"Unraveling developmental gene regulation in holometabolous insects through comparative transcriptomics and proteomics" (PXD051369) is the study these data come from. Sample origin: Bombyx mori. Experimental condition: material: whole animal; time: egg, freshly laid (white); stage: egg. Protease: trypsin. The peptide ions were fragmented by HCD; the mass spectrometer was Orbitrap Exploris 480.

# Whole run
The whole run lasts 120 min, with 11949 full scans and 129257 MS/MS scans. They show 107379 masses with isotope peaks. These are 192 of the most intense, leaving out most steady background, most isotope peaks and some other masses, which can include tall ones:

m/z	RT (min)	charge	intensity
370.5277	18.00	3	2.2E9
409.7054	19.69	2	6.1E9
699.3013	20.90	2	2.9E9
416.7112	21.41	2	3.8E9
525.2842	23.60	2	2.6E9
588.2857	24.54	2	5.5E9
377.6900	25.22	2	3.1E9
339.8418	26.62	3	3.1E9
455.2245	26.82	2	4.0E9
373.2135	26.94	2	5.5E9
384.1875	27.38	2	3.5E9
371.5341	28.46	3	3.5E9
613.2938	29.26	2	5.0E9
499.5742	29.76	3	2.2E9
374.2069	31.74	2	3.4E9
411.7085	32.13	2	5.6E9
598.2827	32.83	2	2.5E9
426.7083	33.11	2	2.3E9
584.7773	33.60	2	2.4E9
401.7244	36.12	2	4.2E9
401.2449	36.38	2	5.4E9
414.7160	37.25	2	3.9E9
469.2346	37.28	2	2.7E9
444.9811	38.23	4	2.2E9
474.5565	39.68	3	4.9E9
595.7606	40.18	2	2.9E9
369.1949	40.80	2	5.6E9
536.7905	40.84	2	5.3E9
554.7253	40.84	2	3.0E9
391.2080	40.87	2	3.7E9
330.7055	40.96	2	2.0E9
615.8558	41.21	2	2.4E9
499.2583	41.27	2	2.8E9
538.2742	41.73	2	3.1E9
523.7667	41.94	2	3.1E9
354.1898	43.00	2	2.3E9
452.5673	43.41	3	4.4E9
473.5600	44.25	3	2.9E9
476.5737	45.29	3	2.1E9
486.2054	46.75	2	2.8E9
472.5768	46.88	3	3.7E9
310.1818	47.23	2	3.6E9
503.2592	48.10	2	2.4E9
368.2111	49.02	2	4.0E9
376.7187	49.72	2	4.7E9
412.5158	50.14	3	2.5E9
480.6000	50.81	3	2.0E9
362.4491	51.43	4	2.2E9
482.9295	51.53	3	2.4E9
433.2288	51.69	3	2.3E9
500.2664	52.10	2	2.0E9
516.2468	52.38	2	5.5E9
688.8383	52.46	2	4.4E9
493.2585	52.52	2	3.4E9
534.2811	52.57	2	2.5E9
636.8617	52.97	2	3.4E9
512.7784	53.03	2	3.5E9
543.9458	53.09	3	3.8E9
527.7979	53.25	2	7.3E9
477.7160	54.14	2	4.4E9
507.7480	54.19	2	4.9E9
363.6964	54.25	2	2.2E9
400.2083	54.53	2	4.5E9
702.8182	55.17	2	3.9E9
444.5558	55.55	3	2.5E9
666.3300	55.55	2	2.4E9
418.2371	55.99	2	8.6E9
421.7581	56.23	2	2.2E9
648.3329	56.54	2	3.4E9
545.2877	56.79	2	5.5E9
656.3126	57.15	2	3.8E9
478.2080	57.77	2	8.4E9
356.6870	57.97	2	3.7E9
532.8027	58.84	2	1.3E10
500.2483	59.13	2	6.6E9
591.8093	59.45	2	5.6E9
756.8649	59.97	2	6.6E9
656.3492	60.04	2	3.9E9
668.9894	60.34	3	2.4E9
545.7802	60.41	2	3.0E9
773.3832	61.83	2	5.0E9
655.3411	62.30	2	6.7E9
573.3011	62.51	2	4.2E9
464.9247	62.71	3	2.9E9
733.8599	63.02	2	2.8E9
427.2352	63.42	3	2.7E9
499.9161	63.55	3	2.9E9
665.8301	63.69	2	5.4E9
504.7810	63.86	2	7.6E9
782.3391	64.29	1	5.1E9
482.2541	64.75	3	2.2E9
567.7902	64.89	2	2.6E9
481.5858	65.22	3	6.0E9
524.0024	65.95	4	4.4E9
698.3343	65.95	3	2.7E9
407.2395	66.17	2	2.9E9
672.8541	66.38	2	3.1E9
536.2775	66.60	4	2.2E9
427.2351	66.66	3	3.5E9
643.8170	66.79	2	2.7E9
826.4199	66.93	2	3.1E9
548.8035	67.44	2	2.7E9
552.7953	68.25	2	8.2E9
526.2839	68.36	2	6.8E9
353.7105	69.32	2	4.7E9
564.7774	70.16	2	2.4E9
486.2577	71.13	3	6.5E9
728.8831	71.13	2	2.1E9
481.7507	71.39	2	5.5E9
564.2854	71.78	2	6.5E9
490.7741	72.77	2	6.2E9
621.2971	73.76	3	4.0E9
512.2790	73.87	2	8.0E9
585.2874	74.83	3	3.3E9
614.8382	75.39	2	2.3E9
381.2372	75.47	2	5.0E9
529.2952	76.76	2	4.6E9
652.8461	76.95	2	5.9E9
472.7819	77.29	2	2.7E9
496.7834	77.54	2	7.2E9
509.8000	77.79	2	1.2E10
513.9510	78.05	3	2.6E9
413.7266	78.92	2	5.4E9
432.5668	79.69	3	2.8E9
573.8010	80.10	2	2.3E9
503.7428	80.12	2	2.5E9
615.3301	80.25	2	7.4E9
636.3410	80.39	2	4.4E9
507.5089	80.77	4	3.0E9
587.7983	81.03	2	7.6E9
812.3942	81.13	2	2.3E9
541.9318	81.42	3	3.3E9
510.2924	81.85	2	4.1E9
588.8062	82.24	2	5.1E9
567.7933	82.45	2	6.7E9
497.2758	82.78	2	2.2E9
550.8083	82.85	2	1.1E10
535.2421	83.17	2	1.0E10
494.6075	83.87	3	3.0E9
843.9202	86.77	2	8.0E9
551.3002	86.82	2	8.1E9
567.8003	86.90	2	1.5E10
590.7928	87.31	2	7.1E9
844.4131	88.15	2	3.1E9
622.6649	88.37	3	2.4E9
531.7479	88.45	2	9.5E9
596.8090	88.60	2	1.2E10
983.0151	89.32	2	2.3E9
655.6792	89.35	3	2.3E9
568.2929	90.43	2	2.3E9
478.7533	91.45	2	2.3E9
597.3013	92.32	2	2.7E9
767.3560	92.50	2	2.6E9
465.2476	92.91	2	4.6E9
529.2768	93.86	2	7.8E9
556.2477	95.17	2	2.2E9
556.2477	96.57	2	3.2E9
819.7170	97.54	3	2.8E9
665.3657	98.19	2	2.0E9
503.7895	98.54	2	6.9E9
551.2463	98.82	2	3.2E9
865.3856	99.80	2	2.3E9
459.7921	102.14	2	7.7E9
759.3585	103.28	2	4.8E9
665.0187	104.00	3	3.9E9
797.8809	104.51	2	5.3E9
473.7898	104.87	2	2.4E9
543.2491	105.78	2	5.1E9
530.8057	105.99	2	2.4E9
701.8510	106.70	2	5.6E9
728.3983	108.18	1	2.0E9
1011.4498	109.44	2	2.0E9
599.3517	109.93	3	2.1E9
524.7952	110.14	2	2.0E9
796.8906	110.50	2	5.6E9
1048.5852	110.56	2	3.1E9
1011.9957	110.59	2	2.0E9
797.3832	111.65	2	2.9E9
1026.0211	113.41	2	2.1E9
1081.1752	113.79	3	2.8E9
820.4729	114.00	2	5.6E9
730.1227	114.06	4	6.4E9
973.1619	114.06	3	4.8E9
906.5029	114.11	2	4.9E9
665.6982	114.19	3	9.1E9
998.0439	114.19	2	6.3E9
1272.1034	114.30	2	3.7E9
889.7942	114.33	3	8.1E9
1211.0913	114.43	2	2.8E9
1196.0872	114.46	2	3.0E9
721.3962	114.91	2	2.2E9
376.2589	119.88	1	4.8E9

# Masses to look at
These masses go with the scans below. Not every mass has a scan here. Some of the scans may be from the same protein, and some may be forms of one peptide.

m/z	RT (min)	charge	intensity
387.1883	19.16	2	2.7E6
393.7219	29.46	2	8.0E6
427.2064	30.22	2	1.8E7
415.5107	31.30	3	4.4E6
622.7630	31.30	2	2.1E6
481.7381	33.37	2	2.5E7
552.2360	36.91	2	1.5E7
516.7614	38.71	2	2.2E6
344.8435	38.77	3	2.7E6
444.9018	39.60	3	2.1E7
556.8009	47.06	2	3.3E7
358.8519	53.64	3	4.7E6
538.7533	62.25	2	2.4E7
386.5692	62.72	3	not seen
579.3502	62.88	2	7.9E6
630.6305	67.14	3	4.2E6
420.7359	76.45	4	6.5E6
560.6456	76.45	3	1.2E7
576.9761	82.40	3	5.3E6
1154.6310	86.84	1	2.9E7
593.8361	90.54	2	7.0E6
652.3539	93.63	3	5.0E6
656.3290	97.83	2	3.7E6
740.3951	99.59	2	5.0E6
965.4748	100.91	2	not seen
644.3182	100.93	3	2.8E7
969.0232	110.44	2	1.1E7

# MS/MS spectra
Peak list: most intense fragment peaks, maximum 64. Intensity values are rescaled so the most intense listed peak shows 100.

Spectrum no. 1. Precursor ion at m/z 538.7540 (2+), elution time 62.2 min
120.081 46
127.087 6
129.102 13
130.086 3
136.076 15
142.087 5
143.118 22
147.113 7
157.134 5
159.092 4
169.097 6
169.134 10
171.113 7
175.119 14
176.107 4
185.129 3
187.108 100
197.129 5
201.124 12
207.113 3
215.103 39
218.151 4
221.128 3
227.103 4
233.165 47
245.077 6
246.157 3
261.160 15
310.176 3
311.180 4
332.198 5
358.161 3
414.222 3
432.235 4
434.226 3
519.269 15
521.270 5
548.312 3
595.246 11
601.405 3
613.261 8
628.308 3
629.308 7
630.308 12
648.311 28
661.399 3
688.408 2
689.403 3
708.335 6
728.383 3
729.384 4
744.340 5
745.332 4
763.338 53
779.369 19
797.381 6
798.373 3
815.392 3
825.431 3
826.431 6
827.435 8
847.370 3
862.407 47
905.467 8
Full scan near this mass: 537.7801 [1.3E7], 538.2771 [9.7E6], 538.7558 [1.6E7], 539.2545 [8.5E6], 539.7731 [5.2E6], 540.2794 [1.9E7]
Ions assigned: y1+ +R 175.12; y2+ +A 246.16; y3+ +W 432.24; y4+ +S 519.27; y5+ +E 648.31; y6+ +D 763.34; y7+ +V 862.41; b2+ +DV 215.10; y3-H2O+ 414.22; y6-H2O+ 745.33; a2+ 187.11; int DE 245.08; imm W 159.09
Top candidate: DVVDESWAR
Est. probability: 99%
Source protein: Thioredoxin domain-containing protein (A0A8R2DM14)

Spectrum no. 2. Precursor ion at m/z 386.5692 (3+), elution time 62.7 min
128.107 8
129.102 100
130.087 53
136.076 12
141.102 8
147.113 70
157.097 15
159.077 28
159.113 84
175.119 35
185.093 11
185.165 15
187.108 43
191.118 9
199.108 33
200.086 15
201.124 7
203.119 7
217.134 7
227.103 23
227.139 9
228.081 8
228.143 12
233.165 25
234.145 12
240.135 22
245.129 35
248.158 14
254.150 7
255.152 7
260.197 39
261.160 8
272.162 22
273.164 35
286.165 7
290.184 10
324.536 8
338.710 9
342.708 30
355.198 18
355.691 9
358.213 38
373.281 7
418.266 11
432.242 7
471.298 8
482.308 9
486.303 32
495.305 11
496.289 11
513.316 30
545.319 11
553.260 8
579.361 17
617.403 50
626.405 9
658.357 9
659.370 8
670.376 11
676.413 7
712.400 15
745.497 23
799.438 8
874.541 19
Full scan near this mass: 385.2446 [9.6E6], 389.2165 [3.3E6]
Ions assigned: y1+ +K 147.11; y2+ +L 260.20; y3+ +I 373.28; y5+ +PF 617.40; y6+ +K 745.50; y7+ +E 874.54; y8++ +P 486.30; y8+++ 324.54; b2+ +VS 187.11; y1-H2O+ 129.10; y1-NH3+ 130.09; a2+ 159.11; int PEK 355.20; int PFI 358.21; int PFIL 471.30; int PEKPFI 712.40
Top candidate: VSPEKPFILK
Est. probability: 99%
Source protein: Thioredoxin domain-containing protein (A0A8R2DM14)

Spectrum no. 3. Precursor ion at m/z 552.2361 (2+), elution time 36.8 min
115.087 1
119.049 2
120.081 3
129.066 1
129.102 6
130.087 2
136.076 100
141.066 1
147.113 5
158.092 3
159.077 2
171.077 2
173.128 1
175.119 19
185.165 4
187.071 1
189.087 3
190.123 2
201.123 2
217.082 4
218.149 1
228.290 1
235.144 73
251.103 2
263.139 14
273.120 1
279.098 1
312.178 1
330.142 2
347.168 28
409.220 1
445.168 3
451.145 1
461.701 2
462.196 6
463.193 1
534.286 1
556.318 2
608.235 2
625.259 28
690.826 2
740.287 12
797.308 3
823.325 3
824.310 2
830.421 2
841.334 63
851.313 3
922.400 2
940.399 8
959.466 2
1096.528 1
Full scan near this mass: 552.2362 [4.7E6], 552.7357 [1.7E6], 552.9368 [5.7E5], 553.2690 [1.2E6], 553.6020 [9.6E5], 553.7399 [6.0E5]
Ions assigned: y1+ +R 175.12; y3+ +GD 347.17; y4+ +D 462.20; y5+ +Y 625.26; y6+ +D 740.29; y7+ +T 841.33; y8+ +V 940.40; b2+ +YV 263.14; y1-NH3+ 158.09; y2-NH3+ 273.12; y3-NH3+ 330.14; y4-NH3+ 445.17; y5-NH3+ 608.24; y7-H2O+ 823.33; y7-NH3+ 824.31; y8-H2O+ 922.40; y8-H2O++ 461.70; a2+ 235.14; int VT-CO 173.13; int TD-CO 189.09; int VT 201.12; int TD 217.08; int DY-CO 251.10; int DY 279.10; int DYDG 451.15; imm Y 136.08
Top candidate: YVTDYDGDR
Est. probability: 99%
Source protein: Thioredoxin domain-containing protein (A0A8R2DM14)

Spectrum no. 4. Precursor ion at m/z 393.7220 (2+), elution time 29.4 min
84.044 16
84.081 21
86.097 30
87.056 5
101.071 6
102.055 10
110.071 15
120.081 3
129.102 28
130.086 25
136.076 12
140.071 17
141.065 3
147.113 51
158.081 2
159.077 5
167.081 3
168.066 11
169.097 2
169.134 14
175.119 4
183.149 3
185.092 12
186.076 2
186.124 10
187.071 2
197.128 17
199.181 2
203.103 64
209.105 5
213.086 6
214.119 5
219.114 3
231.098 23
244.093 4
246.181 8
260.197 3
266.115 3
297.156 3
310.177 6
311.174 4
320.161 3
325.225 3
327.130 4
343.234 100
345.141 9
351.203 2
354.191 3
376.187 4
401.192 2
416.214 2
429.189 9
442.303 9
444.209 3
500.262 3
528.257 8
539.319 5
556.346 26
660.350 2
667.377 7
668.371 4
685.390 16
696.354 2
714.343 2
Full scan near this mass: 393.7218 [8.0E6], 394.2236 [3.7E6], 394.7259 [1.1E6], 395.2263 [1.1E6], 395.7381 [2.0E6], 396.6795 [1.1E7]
Ions assigned: y1+ +K 147.11; y2+ +V 246.18; y3+ +P 343.23; y4+ +V 442.30; y5+ +N 556.35; y6+ +E 685.39; b2+ +TE 231.10; b3+ +N 345.14; b4+ +V 444.21; y1-H2O+ 129.10; y1-NH3+ 130.09; y3-H2O+ 325.23; y5-NH3+ 539.32; y6-H2O+ 667.38; b2-H2O+ 213.09; b3-H2O+ 327.13; a2+ 203.10; a4+ 416.21; int VP-CO 169.13; int NV-CO 186.12; int VP 197.13; int NV 214.12; int EN 244.09; int NVP 311.17; imm E-H2O 84.04; imm K-NH3 84.08; imm N 87.06; imm E 102.06
Top candidate: TENVPVK
Est. probability: 99%
Source protein: Thioredoxin domain-containing protein (A0A8R2DM14)

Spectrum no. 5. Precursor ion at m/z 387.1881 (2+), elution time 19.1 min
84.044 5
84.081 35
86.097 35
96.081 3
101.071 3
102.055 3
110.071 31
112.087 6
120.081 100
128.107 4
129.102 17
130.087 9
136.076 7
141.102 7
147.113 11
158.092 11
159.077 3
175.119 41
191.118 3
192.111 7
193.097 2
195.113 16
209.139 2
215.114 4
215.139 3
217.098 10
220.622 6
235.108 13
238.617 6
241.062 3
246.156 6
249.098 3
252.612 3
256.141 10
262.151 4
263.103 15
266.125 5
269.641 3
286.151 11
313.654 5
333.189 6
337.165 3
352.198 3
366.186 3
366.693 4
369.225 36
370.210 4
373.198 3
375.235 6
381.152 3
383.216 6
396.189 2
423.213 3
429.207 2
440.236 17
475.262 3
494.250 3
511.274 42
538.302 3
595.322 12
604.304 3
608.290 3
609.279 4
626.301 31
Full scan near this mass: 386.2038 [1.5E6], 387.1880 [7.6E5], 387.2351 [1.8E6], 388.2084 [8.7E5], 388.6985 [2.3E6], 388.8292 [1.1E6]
Ions assigned: y1+ +R 175.12; y2+ +A 246.16; y3+ +H 383.22; y4+ +G 440.24; y4++ 220.62; y5+ +A 511.27; y5++ 256.14; y6+ +D 626.30; y6++ 313.65; b2+ +FD 263.10; y1-NH3+ 158.09; y3-NH3+ 366.19; y4-NH3+ 423.21; y5-NH3+ 494.25; y6-H2O+ 608.29; y6-NH3+ 609.28; a2+ 235.11; int AGH 266.13; int AGHA 337.17; int DAGH 381.15; imm H 110.07; imm R-NH3 112.09; imm F 120.08
Top candidate: FDAGHAR
Est. probability: 99%
Source protein: Thioredoxin domain-containing protein (A0A8R2DM14)

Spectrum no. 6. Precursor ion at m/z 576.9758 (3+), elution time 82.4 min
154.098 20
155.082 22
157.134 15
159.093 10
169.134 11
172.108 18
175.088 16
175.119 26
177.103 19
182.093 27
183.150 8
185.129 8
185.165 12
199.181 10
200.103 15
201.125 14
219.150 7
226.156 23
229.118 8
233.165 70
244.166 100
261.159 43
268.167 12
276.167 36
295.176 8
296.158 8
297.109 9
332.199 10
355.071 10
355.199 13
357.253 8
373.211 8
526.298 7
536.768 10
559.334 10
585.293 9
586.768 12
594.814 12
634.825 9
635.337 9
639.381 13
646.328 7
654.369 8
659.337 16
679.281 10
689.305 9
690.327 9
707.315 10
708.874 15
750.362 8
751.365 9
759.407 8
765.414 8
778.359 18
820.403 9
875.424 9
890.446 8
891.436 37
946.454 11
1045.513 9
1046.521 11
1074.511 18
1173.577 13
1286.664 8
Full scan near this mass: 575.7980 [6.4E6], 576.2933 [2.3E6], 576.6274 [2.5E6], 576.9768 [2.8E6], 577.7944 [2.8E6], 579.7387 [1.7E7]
Ions assigned: y2+ +PK 244.17; y6+ 639.38; y10++ 594.81; y11++ +E 659.34; y12++ +V 708.87; y13++ +I 765.41; b2+ +QA 200.10; b11+ 1286.66; y2-H2O+ 226.16; y3-NH3+ 355.20; b2-H2O+ 182.09; b3-H2O+ 295.18; b3-NH3+ 296.16; b9-H2O++ 536.77; b10-H2O++ 585.29; b11-H2O++ 634.83; a2+ 172.11; int PVA 268.17
Top candidate: QAIVEFMRDPVAQPK
Est. probability: 99%
Source protein: Thioredoxin domain-containing protein (A0A8R2DM14)

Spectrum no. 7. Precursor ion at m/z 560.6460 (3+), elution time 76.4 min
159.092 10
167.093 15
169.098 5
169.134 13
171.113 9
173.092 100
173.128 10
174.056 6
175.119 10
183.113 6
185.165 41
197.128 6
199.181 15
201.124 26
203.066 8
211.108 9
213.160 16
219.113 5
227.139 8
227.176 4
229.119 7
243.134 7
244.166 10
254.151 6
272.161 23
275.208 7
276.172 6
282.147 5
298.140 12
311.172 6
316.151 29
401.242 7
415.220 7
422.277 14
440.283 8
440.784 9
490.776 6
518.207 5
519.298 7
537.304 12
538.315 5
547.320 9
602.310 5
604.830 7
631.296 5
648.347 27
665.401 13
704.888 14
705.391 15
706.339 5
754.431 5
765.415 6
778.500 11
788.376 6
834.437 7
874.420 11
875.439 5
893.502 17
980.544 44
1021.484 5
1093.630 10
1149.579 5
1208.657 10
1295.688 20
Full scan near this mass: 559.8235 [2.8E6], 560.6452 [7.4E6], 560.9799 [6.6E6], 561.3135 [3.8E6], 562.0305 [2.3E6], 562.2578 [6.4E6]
Ions assigned: y2+ +KK 275.21; y3+ +F 422.28; y4+ +D 537.30; y5+ +K 665.40; y7+ +DI 893.50; y8+ +S 980.54; y8++ 490.78; y9+ +I 1093.63; y9++ 547.32; y10+ +D 1208.66; y10++ 604.83; y11+ +S 1295.69; y11++ 648.35; y12++ +L 704.89; y13++ +V 754.43; b2+ +TA 173.09; b3+ +V 272.16; y4-H2O+ 519.30; y9-H2O++ 538.32; b3-H2O+ 254.15; a3+ 244.17; int AV 171.11; int LS-CO 173.13; int LS-H2O 183.11; int VL-CO 185.17; int LS 201.12; int SD 203.07; int VL 213.16; int DI 229.12; int FK 276.17; int LSD-H2O 298.14; int LSD 316.15; int VLSD 415.22; y12++ isotope 705.39
Top candidate: TAVLSDISDIKDFKK
Est. probability: 99%
Source protein: Thioredoxin domain-containing protein (A0A8R2DM14)

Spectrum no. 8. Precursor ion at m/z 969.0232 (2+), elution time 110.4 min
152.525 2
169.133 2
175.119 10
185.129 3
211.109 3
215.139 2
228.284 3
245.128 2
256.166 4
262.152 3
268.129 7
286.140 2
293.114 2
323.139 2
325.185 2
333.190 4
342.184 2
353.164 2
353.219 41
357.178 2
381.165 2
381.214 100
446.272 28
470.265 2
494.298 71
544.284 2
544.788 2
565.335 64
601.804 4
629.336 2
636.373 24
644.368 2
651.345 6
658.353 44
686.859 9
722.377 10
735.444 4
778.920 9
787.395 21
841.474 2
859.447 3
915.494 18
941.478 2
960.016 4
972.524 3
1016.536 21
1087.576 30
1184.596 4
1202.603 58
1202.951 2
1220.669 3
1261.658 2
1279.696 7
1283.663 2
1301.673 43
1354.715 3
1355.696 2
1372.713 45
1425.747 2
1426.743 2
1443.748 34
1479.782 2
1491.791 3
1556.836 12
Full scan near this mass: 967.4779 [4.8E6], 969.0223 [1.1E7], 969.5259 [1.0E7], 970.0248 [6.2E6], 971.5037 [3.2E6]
Ions assigned: y1+ +R 175.12; y2+ +S 262.15; y3+ +A 333.19; y4+ +L 446.27; y6+ +PD 658.35; y7+ +E 787.40; y8+ +K 915.49; y9+ +T 1016.54; y10+ +A 1087.58; y11+ +D 1202.60; y11++ 601.80; y12+ +V 1301.67; y12++ 651.35; y13+ +A 1372.71; y13++ 686.86; y14+ +A 1443.75; y14++ 722.38; y15+ +L 1556.84; y15++ 778.92; b2+ +IN(-17.03) 211.11; b3+ +G 268.13; b4+ +I 381.21; b5+ +L 494.30; b6+ +A 565.34; b7+ +A 636.37; b8+ +V 735.44; b13+ 1279.70; y2-NH3+ 245.13; y11-H2O+ 1184.60; y12-H2O+ 1283.66; y13-NH3+ 1355.70; y14-H2O+ 1425.75; a4+ 353.22; p-H2O++ 960.02; int LA 185.13; int LAA 256.17; int AVD 286.14; int AAVD 357.18; y14-H2O+ isotope 1426.74
Top candidate: IN(-17.03)GILAAVDATKEPDLASR
Est. probability: 70%
Source protein: Thioredoxin domain-containing protein (A0A8R2DM14), if the peptide is right

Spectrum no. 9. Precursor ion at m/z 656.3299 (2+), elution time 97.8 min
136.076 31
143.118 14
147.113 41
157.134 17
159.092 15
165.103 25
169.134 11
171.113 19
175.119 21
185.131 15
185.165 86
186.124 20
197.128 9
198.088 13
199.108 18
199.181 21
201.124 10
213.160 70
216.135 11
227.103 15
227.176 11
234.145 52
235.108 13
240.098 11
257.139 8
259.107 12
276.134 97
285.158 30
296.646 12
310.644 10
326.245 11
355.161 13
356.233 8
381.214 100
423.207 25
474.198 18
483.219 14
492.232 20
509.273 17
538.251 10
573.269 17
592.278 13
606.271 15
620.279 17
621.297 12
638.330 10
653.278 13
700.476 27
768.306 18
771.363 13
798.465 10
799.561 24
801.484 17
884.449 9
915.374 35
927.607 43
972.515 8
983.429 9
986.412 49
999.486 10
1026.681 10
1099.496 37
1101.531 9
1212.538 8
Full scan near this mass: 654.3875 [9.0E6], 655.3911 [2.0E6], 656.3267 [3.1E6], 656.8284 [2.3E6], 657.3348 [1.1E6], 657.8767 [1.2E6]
Ions assigned: y1+ +K 147.11; y4+ +DFE 538.25; y5+ +D 653.28; y6+ +D 768.31; y7+ +F 915.37; y8+ +A 986.41; y9+ +L 1099.50; b2+ +VL 213.16; b3+ +L 326.25; a2+ 185.17
Top candidate: VLLAFDDDFEK
Est. probability: 99%
Source protein: Thioredoxin domain-containing protein (A0A8R2DM14)

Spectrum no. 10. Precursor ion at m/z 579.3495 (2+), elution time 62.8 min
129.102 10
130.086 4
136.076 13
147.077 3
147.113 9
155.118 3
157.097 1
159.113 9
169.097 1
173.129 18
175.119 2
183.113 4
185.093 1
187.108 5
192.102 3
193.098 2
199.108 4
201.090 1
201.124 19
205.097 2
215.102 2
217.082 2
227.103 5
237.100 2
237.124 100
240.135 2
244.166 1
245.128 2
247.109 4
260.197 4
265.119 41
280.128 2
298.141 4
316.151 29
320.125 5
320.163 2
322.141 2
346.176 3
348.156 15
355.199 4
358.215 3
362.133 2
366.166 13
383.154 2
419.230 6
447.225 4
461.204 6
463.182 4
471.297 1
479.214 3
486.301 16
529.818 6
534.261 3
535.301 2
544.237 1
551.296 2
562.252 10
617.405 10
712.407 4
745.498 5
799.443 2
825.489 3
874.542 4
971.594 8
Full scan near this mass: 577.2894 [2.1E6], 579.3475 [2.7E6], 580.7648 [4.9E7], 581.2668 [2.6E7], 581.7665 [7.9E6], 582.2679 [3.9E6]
Same neutral mass as scan 2, at another charge and at about the same time. The peaks in common include that scan's b2+, y1+, y2+, y5+, y6+, y7+ and y8++.
Ions assigned: y1+ +K 147.11; y2+ +L 260.20; y5+ +PFI 617.41; y6+ +K 745.50; y7+ +E 874.54; y8+ +P 971.59; y8++ 486.30; y9++ +S 529.82; b2+ +VS 187.11; y1-H2O+ 129.10; y1-NH3+ 130.09; b2-H2O+ 169.10; a2+ 159.11
Top candidate: VSPEKPFILK
Est. probability: 99%
Source protein: Thioredoxin domain-containing protein (A0A8R2DM14)

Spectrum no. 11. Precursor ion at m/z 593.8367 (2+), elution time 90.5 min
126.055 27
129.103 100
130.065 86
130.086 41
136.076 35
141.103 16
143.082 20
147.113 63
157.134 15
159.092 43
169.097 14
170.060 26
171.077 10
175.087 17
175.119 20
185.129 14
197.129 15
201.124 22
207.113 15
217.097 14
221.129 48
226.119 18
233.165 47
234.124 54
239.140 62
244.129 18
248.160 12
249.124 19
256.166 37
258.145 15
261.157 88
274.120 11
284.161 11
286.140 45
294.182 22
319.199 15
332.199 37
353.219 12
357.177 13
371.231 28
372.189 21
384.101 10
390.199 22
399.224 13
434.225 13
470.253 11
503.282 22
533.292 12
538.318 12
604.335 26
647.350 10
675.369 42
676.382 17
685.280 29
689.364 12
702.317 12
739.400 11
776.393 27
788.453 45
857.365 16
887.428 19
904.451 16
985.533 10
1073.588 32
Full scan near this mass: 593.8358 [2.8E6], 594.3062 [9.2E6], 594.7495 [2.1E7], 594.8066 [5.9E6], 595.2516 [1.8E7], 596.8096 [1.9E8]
Ions assigned: y1+ +K 147.11; y2+ +T 248.16; y3+ +A 319.20; y4+ +D 434.23; y5+ +V 533.29; y6+ +A 604.34; y7+ +A 675.37; y8+ +L 788.45; y11+ +N(+0.98)GI 1073.59; b3+ +IN(+0.98)G 286.14; b4+ +I 399.22; y1-H2O+ 129.10; y1-NH3+ 130.09; a2+ 201.12; a3+ 258.15; a4+ 371.23; int LAA 256.17; int AAVD 357.18
Top candidate: IN(+0.98)GILAAVDATK
Est. probability: 99%
Source protein: Thioredoxin domain-containing protein (A0A8R2DM14)

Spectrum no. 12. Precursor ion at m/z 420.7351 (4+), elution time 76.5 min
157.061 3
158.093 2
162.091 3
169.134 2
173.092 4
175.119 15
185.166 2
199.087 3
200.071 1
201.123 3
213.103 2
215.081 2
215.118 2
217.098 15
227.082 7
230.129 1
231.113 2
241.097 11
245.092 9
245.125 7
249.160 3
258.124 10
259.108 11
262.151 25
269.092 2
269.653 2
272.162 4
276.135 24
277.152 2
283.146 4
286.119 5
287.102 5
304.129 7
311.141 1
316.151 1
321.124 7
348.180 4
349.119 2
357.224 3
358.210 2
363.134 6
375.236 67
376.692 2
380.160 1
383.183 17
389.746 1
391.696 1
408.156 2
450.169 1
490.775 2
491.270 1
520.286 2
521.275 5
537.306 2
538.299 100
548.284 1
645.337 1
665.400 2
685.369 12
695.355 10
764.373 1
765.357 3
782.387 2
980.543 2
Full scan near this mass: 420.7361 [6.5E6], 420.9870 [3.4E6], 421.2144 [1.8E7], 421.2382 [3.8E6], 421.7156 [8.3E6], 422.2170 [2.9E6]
The same neutral mass as scan 7, at another charge and at about the same time. Recurring here: that scan's b2+, b3+, y4+, y5+, y8+ and y8++.
Ions assigned: y4+ 537.31; y5+ +K 665.40; y6++ +I 389.75; y8+ +SD 980.54; y8++ 490.78; b2+ +TA 173.09; b3+ +V 272.16
Top candidate: TAVLSDISDIKDFKK
Est. probability: 90%
Source protein: Thioredoxin domain-containing protein (A0A8R2DM14)

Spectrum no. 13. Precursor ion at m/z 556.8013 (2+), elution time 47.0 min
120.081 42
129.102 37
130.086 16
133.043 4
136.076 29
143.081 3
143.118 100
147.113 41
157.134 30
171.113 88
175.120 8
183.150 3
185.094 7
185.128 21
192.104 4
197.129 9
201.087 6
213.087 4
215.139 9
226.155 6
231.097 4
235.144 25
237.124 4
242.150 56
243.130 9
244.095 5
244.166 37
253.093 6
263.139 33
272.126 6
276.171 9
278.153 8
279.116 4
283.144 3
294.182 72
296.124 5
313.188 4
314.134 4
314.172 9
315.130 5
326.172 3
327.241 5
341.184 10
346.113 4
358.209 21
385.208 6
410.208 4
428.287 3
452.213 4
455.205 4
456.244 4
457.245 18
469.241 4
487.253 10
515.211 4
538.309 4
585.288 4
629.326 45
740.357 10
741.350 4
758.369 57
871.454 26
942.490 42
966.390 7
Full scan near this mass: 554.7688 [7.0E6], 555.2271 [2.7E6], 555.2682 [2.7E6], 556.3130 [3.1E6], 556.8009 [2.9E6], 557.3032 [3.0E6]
Ions assigned: y1+ +K 147.11; y2+ +P 244.17; y3+ +N 358.21; y4+ +E 487.25; y6+ +AA 629.33; y7+ +E 758.37; y8+ +L 871.45; y9+ +A 942.49; b2+ +AV 171.11; b3+ +A 242.15; y1-H2O+ 129.10; y1-NH3+ 130.09; y2-H2O+ 226.16; y3-NH3+ 341.18; y4-H2O+ 469.24; y7-H2O+ 740.36; a2+ 143.12; int AA 143.08; int AL-CO 157.13; int AL 185.13; int EA 201.09; int EN 244.10; int EAA 272.13; int ALE 314.17; int AEN 315.13; int ALEA 385.21
Top candidate: AVALEAAENPK
Est. probability: 99%
Source protein: Thioredoxin domain-containing protein (A0A8R2DM14)

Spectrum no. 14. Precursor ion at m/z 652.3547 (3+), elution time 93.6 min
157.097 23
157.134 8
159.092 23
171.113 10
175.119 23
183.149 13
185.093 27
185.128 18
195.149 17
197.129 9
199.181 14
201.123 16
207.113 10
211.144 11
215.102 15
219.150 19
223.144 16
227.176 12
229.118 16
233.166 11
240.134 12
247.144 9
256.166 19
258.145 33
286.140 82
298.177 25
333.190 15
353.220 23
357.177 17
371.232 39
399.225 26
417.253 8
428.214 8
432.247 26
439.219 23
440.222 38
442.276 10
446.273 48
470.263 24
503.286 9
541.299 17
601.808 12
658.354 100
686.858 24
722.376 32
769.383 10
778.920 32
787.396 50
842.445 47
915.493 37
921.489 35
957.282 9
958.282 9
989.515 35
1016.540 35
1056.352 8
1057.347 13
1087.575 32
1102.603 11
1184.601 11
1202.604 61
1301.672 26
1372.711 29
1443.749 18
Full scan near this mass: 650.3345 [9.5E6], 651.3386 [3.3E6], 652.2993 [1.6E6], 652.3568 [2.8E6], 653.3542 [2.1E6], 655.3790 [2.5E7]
Against scan 11, the neutral mass is about 768.38 Da heavier. Shared peaks include that scan's b3+ and b4+. Moved by the same mass: that scan's y1+ to 915.49 (y8+ here), y2+ to 1016.54 (y9+ here), y3+ to 1087.58 (y10+ here), y4+ to 1202.60 (y11+ here), y5+ to 1301.67 (y12+ here).
Ions assigned: y1+ +R 175.12; y3+ +AS 333.19; y4+ +L 446.27; y6+ +PD 658.35; y7+ +E 787.40; y8+ +K 915.49; y9+ +T 1016.54; y10+ +A 1087.58; y11+ +D 1202.60; y11++ 601.81; y12+ +V 1301.67; y13+ +A 1372.71; y13++ 686.86; y14+ +A 1443.75; y14++ 722.38; y15++ +L 778.92; y18++ +N(+0.98)GI 921.49; b2+ +IN(+0.98) 229.12; b3+ +G 286.14; b4+ +I 399.23; y7-H2O+ 769.38; y11-H2O+ 1184.60; a2+ 201.12; a3+ 258.15; a4+ 371.23; int LA-CO 157.13; int GI 171.11; int LA 185.13; int IL-CO 199.18; int VD 215.10; int IL 227.18; int LAA 256.17; int AAVD 357.18
Top candidate: IN(+0.98)GILAAVDATKEPDLASR
Est. probability: 99%
Source protein: Thioredoxin domain-containing protein (A0A8R2DM14)

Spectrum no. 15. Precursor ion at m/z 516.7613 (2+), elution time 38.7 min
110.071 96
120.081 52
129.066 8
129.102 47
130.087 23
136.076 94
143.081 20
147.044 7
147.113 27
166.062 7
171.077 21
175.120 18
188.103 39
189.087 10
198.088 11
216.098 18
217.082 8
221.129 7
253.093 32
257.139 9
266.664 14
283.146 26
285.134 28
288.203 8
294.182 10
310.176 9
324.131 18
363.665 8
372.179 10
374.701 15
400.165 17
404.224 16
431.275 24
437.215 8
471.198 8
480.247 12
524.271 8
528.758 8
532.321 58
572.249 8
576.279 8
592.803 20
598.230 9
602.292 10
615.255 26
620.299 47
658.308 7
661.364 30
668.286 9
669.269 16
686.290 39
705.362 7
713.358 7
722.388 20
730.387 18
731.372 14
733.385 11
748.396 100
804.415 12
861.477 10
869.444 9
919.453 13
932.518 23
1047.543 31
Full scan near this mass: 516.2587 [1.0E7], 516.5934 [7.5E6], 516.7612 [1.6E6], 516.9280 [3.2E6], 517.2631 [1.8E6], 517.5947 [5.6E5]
Ions assigned: y1+ +K 147.11; y2+ +F 294.18; y4+ +GE 480.25; y6+ +NK 722.39; y1-H2O+ 129.10; y1-NH3+ 130.09; y6-NH3+ 705.36; a2+ 283.15; imm F 120.08; imm Y 136.08
Top candidate: YFNKGEFK
Est. probability: 99%
Source protein: Thioredoxin domain-containing protein (A0A8R2DM14)
Probably co-isolated: KNTFHDAISETQR (3+, m/z 516.25): y1+ 175.12; y3+ 404.22; y5+ 620.30; y6+ 733.39; y8+ 919.45

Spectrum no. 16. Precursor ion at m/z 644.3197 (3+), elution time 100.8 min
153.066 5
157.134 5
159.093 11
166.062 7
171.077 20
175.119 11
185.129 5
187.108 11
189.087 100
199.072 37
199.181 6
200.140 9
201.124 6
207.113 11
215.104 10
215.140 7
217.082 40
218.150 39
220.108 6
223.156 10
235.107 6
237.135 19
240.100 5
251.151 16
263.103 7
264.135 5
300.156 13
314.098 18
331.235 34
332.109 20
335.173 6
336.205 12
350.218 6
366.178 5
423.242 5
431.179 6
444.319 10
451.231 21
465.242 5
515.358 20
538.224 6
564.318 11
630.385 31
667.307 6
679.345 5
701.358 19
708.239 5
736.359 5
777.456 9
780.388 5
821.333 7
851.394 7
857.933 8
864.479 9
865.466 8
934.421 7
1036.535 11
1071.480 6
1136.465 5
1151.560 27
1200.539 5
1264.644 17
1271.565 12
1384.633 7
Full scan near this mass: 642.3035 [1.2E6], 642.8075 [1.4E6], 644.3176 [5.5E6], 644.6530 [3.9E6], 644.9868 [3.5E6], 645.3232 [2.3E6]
Ions assigned: y2+ +AK 218.15; y3+ +L 331.24; y4+ +I 444.32; y5+ +A 515.36; y6+ +D 630.39; y7+ +F 777.46; y8+ +S 864.48; y10+ +GD 1036.54; y11+ +N(+0.98) 1151.56; y12+ +L 1264.64; y13++ +H 701.36; y16++ +DVV 857.93; b2+ +DT 217.08; b3+ +D 332.11; b4+ +V 431.18; b6+ +VH 667.31; b7+ +L 780.39; y2-H2O+ 200.14; y2-NH3+ 201.12; b2-H2O+ 199.07; b3-H2O+ 314.10; b9-H2O+ 934.42; a2+ 189.09; int AI-CO 157.13; int AI 185.13; int DV-CO 187.11; int SF-CO 207.11; int DV 215.10; int HL-CO 223.16; int SF 235.11; int VH 237.14; int HL 251.15; int FD 263.10; int DAI 300.16; int VVH 336.21; int VHL 350.22; int HLN(+0.98) 366.18; int DVVH 451.23
Top candidate: DTDVVHLN(+0.98)GDSFDAILAK
Est. probability: 98%
Source protein: Thioredoxin domain-containing protein (A0A8R2DM14)

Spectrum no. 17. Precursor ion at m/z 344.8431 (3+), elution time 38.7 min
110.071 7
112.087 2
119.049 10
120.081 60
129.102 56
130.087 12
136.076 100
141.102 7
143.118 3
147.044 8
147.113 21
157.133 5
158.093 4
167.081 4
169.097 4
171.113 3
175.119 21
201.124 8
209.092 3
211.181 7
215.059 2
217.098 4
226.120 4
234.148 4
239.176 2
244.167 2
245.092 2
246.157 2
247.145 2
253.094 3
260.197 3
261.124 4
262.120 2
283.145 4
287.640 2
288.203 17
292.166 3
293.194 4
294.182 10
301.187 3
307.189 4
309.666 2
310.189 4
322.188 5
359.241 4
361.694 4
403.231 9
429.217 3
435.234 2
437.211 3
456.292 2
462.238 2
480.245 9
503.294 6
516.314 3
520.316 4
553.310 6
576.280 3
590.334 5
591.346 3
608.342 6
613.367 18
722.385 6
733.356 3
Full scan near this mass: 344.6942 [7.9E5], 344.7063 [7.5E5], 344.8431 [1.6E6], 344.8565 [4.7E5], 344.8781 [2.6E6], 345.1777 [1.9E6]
The same neutral mass as scan 15, in a different charge state and at about the same time. Shared peaks include that scan's y1+, y2+, y4+ and y6+.
Ions assigned: y1+ +K 147.11; y2+ +F 294.18; y4+ +GE 480.25; y5+ +K 608.34; y6+ +N 722.39; y6++ 361.69; y7++ +F 435.23; y1-H2O+ 129.10; y1-NH3+ 130.09; y4-H2O+ 462.24; y5-H2O+ 590.33; a2+ 283.15; int FN 262.12; imm F 120.08; imm Y 136.08
Top candidate: YFNKGEFK
Est. probability: 99%
Source protein: Thioredoxin domain-containing protein (A0A8R2DM14)

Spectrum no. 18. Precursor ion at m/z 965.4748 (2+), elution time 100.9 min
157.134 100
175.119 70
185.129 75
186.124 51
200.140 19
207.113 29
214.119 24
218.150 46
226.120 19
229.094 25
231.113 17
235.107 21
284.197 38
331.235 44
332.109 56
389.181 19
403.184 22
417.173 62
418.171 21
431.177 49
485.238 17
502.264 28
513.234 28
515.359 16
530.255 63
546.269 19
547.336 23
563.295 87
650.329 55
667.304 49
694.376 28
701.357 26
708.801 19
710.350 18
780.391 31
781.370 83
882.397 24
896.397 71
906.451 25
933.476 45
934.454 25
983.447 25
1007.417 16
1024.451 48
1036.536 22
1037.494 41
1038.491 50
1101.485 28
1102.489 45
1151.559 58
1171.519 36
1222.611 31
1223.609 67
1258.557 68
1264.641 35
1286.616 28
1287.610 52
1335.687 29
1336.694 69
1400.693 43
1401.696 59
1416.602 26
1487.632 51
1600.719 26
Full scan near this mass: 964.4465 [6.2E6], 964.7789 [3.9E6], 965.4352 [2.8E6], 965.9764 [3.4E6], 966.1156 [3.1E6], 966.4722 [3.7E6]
Compared with scan 16, the neutral mass is about 1.00 Da lighter. Shared peaks include that scan's b3+, b4+, b6+, b7+, y2+, y3+, y5+ and y10+.
Ions assigned: y2+ +AK 218.15; y3+ +L 331.24; y5+ +AI 515.36; y10+ 1036.54; b3+ +DTD 332.11; b4+ +V 431.18; b5+ +V 530.26; b6+ +H 667.30; b7+ +L 780.39; y2-H2O+ 200.14; a4+ 403.18
Top candidate: DTDVVHLNGDSFDAILAK
Est. probability: 90%
Source protein: Thioredoxin domain-containing protein (A0A8R2DM14)

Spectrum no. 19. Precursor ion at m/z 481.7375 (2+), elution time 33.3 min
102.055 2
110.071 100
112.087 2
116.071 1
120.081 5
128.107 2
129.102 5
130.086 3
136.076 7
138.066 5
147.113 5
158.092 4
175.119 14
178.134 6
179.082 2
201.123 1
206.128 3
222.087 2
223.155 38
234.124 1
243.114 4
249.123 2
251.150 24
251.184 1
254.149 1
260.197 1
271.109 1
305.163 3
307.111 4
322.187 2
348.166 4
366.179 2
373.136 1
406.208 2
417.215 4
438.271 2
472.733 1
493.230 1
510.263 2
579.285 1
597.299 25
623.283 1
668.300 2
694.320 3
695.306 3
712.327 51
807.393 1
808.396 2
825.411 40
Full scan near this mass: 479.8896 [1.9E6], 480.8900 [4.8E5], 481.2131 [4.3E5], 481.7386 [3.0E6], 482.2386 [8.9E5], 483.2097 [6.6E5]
Ions assigned: y1+ +R 175.12; y2+ +F 322.19; y4+ +ST 510.26; y5+ +S 597.30; y6+ +D 712.33; y7+ +L 825.41; b2+ +HL 251.15; b3+ +D 366.18; y1-NH3+ 158.09; y2-NH3+ 305.16; y3-NH3+ 406.21; y5-H2O+ 579.29; y6-H2O+ 694.32; y6-NH3+ 695.31; y7-H2O+ 807.39; b3-H2O+ 348.17; b6-H2O+ 623.28; a2+ 223.16; p-H2O++ 472.73; int TF 249.12; imm H 110.07; imm R-NH3 112.09; imm F 120.08
Top candidate: HLDSSTFR
Est. probability: 99%
Source protein: Thioredoxin domain-containing protein (A0A8R2DM14)

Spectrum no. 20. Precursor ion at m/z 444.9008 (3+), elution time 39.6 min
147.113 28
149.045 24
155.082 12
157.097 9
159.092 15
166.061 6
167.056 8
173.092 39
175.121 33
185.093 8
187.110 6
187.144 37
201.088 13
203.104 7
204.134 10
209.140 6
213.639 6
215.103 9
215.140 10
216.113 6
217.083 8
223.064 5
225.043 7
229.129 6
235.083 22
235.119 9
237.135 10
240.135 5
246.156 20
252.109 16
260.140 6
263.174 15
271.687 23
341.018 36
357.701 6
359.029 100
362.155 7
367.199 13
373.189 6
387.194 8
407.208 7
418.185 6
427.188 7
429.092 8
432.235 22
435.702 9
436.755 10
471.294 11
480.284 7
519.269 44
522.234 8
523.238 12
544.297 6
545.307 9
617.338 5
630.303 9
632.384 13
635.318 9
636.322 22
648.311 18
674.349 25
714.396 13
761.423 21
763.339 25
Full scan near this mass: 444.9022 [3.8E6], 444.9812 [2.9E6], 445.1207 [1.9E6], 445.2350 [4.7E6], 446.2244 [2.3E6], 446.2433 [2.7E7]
Relative to scan 1, the neutral mass is about 256.19 Da heavier. The peaks in common include scan 1's y1+, y2+, y3+, y4+, y5+ and y6+. Shifted by that mass: that scan's b2+ to 471.29 (b4+ here).
Ions assigned: y1+ +R 175.12; y2+ +A 246.16; y3+ +W 432.24; y4+ +S 519.27; y4++ 260.14; y5+ +E 648.31; y6+ +D 763.34; b4+ 471.29; y2-NH3+ 229.13; y5-H2O+ 630.30; imm W 159.09
Top candidate: KKDVVDESWAR
Est. probability: 99%
Source protein: Thioredoxin domain-containing protein (A0A8R2DM14)

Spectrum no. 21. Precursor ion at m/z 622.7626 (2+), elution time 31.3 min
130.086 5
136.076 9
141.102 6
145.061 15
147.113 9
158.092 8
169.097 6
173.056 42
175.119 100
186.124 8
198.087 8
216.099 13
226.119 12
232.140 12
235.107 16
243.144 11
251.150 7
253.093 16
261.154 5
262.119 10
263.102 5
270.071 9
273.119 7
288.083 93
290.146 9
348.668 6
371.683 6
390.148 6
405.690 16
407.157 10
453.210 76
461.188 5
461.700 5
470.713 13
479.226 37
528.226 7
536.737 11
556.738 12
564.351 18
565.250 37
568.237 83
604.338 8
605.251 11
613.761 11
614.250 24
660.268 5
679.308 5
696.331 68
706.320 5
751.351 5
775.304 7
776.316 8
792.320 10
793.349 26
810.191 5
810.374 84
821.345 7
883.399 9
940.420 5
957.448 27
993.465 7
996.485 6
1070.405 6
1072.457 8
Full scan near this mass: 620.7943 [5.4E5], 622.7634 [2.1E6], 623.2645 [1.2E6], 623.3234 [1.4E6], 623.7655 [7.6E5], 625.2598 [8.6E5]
Ions assigned: y1+ +R 175.12; y2+ +D 290.15; y3+ +Y 453.21; y4+ +D 568.24; y5+ +K 696.33; y5++ 348.67; y6+ +N 810.37; y6++ 405.69; y7+ +F 957.45; y7++ 479.23; y8++ +D 536.74; y9++ +G 565.25; b2+ +DG 173.06; b3+ +D 288.08; b7+ 792.32; b9+ +YD 1070.41; y1-NH3+ 158.09; y2-NH3+ 273.12; y5-NH3+ 679.31; y6-NH3+ 793.35; y7-NH3+ 940.42; y7-NH3++ 470.71; y8-NH3++ 528.23; y9-NH3++ 556.74; b3-H2O+ 270.07; b6-NH3+ 660.27; a2+ 145.06; p-H2O++ 613.76; p-NH3++ 614.25; int DF-CO 235.11; int NK 243.14; int FN 262.12; int DF 263.10; imm Y 136.08
Top candidate: DGDFNKDYDR
Est. probability: 99%
Source protein: Thioredoxin domain-containing protein (A0A8R2DM14)

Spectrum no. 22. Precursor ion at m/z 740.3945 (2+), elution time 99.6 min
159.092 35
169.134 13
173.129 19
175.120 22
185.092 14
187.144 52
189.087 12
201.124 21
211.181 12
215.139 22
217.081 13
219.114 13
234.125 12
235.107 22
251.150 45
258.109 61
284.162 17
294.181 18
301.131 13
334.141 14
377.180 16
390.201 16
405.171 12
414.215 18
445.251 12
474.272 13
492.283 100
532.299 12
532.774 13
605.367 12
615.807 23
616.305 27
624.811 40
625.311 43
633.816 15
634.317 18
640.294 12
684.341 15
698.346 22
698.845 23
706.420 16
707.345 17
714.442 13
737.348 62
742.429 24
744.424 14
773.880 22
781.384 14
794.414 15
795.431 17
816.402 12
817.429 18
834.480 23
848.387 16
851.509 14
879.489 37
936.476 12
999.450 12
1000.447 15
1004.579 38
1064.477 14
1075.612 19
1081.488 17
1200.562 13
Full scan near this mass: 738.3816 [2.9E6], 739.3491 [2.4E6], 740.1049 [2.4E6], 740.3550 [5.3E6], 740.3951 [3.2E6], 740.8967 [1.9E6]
Ions assigned: y2+ +FK 294.18; y4+ +PT 492.28; y5+ +L 605.37; y6+ +T 706.42; y7+ +Q 834.48; y8++ +I 474.27; y9+ +G 1004.58; y10+ +A 1075.61; b3+ +AAD 258.11; b4+ +F 405.17; a4+ 377.18; int ADF 334.14
Top candidate: AADFAGIQTLPTFK
Est. probability: 99%
Source protein: Thioredoxin domain-containing protein (A0A8R2DM14)

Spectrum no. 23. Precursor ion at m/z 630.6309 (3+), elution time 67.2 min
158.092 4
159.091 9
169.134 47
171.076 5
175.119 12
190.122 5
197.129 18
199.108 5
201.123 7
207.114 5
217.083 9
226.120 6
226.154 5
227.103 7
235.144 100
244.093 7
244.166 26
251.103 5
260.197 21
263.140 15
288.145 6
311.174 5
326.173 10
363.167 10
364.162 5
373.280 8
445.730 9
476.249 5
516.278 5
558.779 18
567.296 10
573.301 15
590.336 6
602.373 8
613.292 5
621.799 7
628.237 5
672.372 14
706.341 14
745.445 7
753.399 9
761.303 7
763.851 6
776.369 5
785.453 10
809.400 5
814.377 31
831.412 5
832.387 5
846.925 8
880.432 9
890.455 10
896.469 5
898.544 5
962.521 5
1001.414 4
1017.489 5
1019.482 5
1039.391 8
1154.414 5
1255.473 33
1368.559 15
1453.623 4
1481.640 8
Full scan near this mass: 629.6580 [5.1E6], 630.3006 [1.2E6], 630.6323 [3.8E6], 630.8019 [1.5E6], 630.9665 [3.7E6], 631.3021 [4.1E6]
Ions assigned: y2+ +LK 260.20; y3+ +L 373.28; y10++ 567.30; y12++ +YD 706.34; y13++ +D 763.85; y14++ +T 814.38; b2+ +YV 263.14; y10-NH3++ 558.78; a2+ 235.14
Top candidate: YVTDYDGDRSTEDLLK
Est. probability: 90%
Source protein: Thioredoxin domain-containing protein (A0A8R2DM14)

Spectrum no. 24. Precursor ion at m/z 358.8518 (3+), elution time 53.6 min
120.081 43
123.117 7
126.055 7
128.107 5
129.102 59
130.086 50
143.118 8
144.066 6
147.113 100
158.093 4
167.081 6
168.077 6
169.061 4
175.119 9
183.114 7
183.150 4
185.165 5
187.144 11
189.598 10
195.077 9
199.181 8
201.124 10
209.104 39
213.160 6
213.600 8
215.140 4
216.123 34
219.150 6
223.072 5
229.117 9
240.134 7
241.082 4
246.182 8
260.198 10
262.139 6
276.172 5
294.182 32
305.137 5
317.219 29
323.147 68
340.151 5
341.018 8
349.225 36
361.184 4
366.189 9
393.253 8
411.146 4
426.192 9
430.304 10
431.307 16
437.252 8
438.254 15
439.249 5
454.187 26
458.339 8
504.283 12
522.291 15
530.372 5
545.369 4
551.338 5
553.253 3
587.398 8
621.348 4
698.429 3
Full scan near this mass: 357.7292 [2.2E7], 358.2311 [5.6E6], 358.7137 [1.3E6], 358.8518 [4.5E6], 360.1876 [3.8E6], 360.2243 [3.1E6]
Ions assigned: y1+ +K 147.11; y2+ +F 294.18; y3+ +V 393.25; y4+ +E 522.29; b2+ +AH 209.10; b3+ +N 323.15; b4+ +M 454.19; b5+ +V 553.25; y1-H2O+ 129.10; y1-NH3+ 130.09; y2-H2O+ 276.17; y4-H2O+ 504.28; b3-H2O+ 305.14; a4+ 426.19; int VE-CO 201.12; int VE 229.12; imm F 120.08
Top candidate: AHNMVEVFK
Est. probability: 99%
Source protein: Thioredoxin domain-containing protein (A0A8R2DM14)

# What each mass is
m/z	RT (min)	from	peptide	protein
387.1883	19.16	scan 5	FDAGHAR	Thioredoxin domain-containing protein (A0A8R2DM14)
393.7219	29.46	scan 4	TENVPVK	Thioredoxin domain-containing protein (A0A8R2DM14)
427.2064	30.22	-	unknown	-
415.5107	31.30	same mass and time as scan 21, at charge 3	DGDFNKDYDR	Thioredoxin domain-containing protein (A0A8R2DM14)
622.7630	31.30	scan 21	DGDFNKDYDR	Thioredoxin domain-containing protein (A0A8R2DM14)
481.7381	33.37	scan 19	HLDSSTFR	Thioredoxin domain-containing protein (A0A8R2DM14)
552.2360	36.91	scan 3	YVTDYDGDR	Thioredoxin domain-containing protein (A0A8R2DM14)
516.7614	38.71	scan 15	YFNKGEFK	Thioredoxin domain-containing protein (A0A8R2DM14)
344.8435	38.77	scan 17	YFNKGEFK	Thioredoxin domain-containing protein (A0A8R2DM14)
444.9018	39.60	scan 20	KKDVVDESWAR	Thioredoxin domain-containing protein (A0A8R2DM14)
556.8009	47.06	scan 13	AVALEAAENPK	Thioredoxin domain-containing protein (A0A8R2DM14)
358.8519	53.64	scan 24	AHNMVEVFK	Thioredoxin domain-containing protein (A0A8R2DM14)
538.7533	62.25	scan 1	DVVDESWAR	Thioredoxin domain-containing protein (A0A8R2DM14)
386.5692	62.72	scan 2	VSPEKPFILK	Thioredoxin domain-containing protein (A0A8R2DM14)
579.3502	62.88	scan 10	VSPEKPFILK	Thioredoxin domain-containing protein (A0A8R2DM14)
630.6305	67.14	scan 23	YVTDYDGDRSTEDLLK	Thioredoxin domain-containing protein (A0A8R2DM14)
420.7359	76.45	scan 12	TAVLSDISDIKDFKK	Thioredoxin domain-containing protein (A0A8R2DM14)
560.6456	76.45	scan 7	TAVLSDISDIKDFKK	Thioredoxin domain-containing protein (A0A8R2DM14)
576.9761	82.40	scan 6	QAIVEFMRDPVAQPK	Thioredoxin domain-containing protein (A0A8R2DM14)
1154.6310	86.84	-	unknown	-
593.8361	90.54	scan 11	IN(+0.98)GILAAVDATK	Thioredoxin domain-containing protein (A0A8R2DM14)
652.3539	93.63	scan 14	IN(+0.98)GILAAVDATKEPDLASR	Thioredoxin domain-containing protein (A0A8R2DM14)
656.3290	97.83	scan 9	VLLAFDDDFEK	Thioredoxin domain-containing protein (A0A8R2DM14)
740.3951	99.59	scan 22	AADFAGIQTLPTFK	Thioredoxin domain-containing protein (A0A8R2DM14)
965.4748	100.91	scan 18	DTDVVHLNGDSFDAILAK	Thioredoxin domain-containing protein (A0A8R2DM14)
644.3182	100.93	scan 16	DTDVVHLN(+0.98)GDSFDAILAK	Thioredoxin domain-containing protein (A0A8R2DM14)
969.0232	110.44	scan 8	IN(-17.03)GILAAVDATKEPDLASR (uncertain)	Thioredoxin domain-containing protein (A0A8R2DM14), if the peptide is right

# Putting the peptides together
- Scans 1, 2, 3, 4, 5, 6, 7, 9, 10, 11, 12, 13, 14, 15, 16, 17, 18, 19, 20, 21, 22, 23 and 24: 19 peptides of Thioredoxin domain-containing protein (A0A8R2DM14). These scans cover residues 29-43, 62-70, 101-110, 114-123, 251-265, 268-296, 331-349, 360-374, 408-415, 533-543, 579-610 and 617-632 of its 664 residues. Scan 8 may belong here too.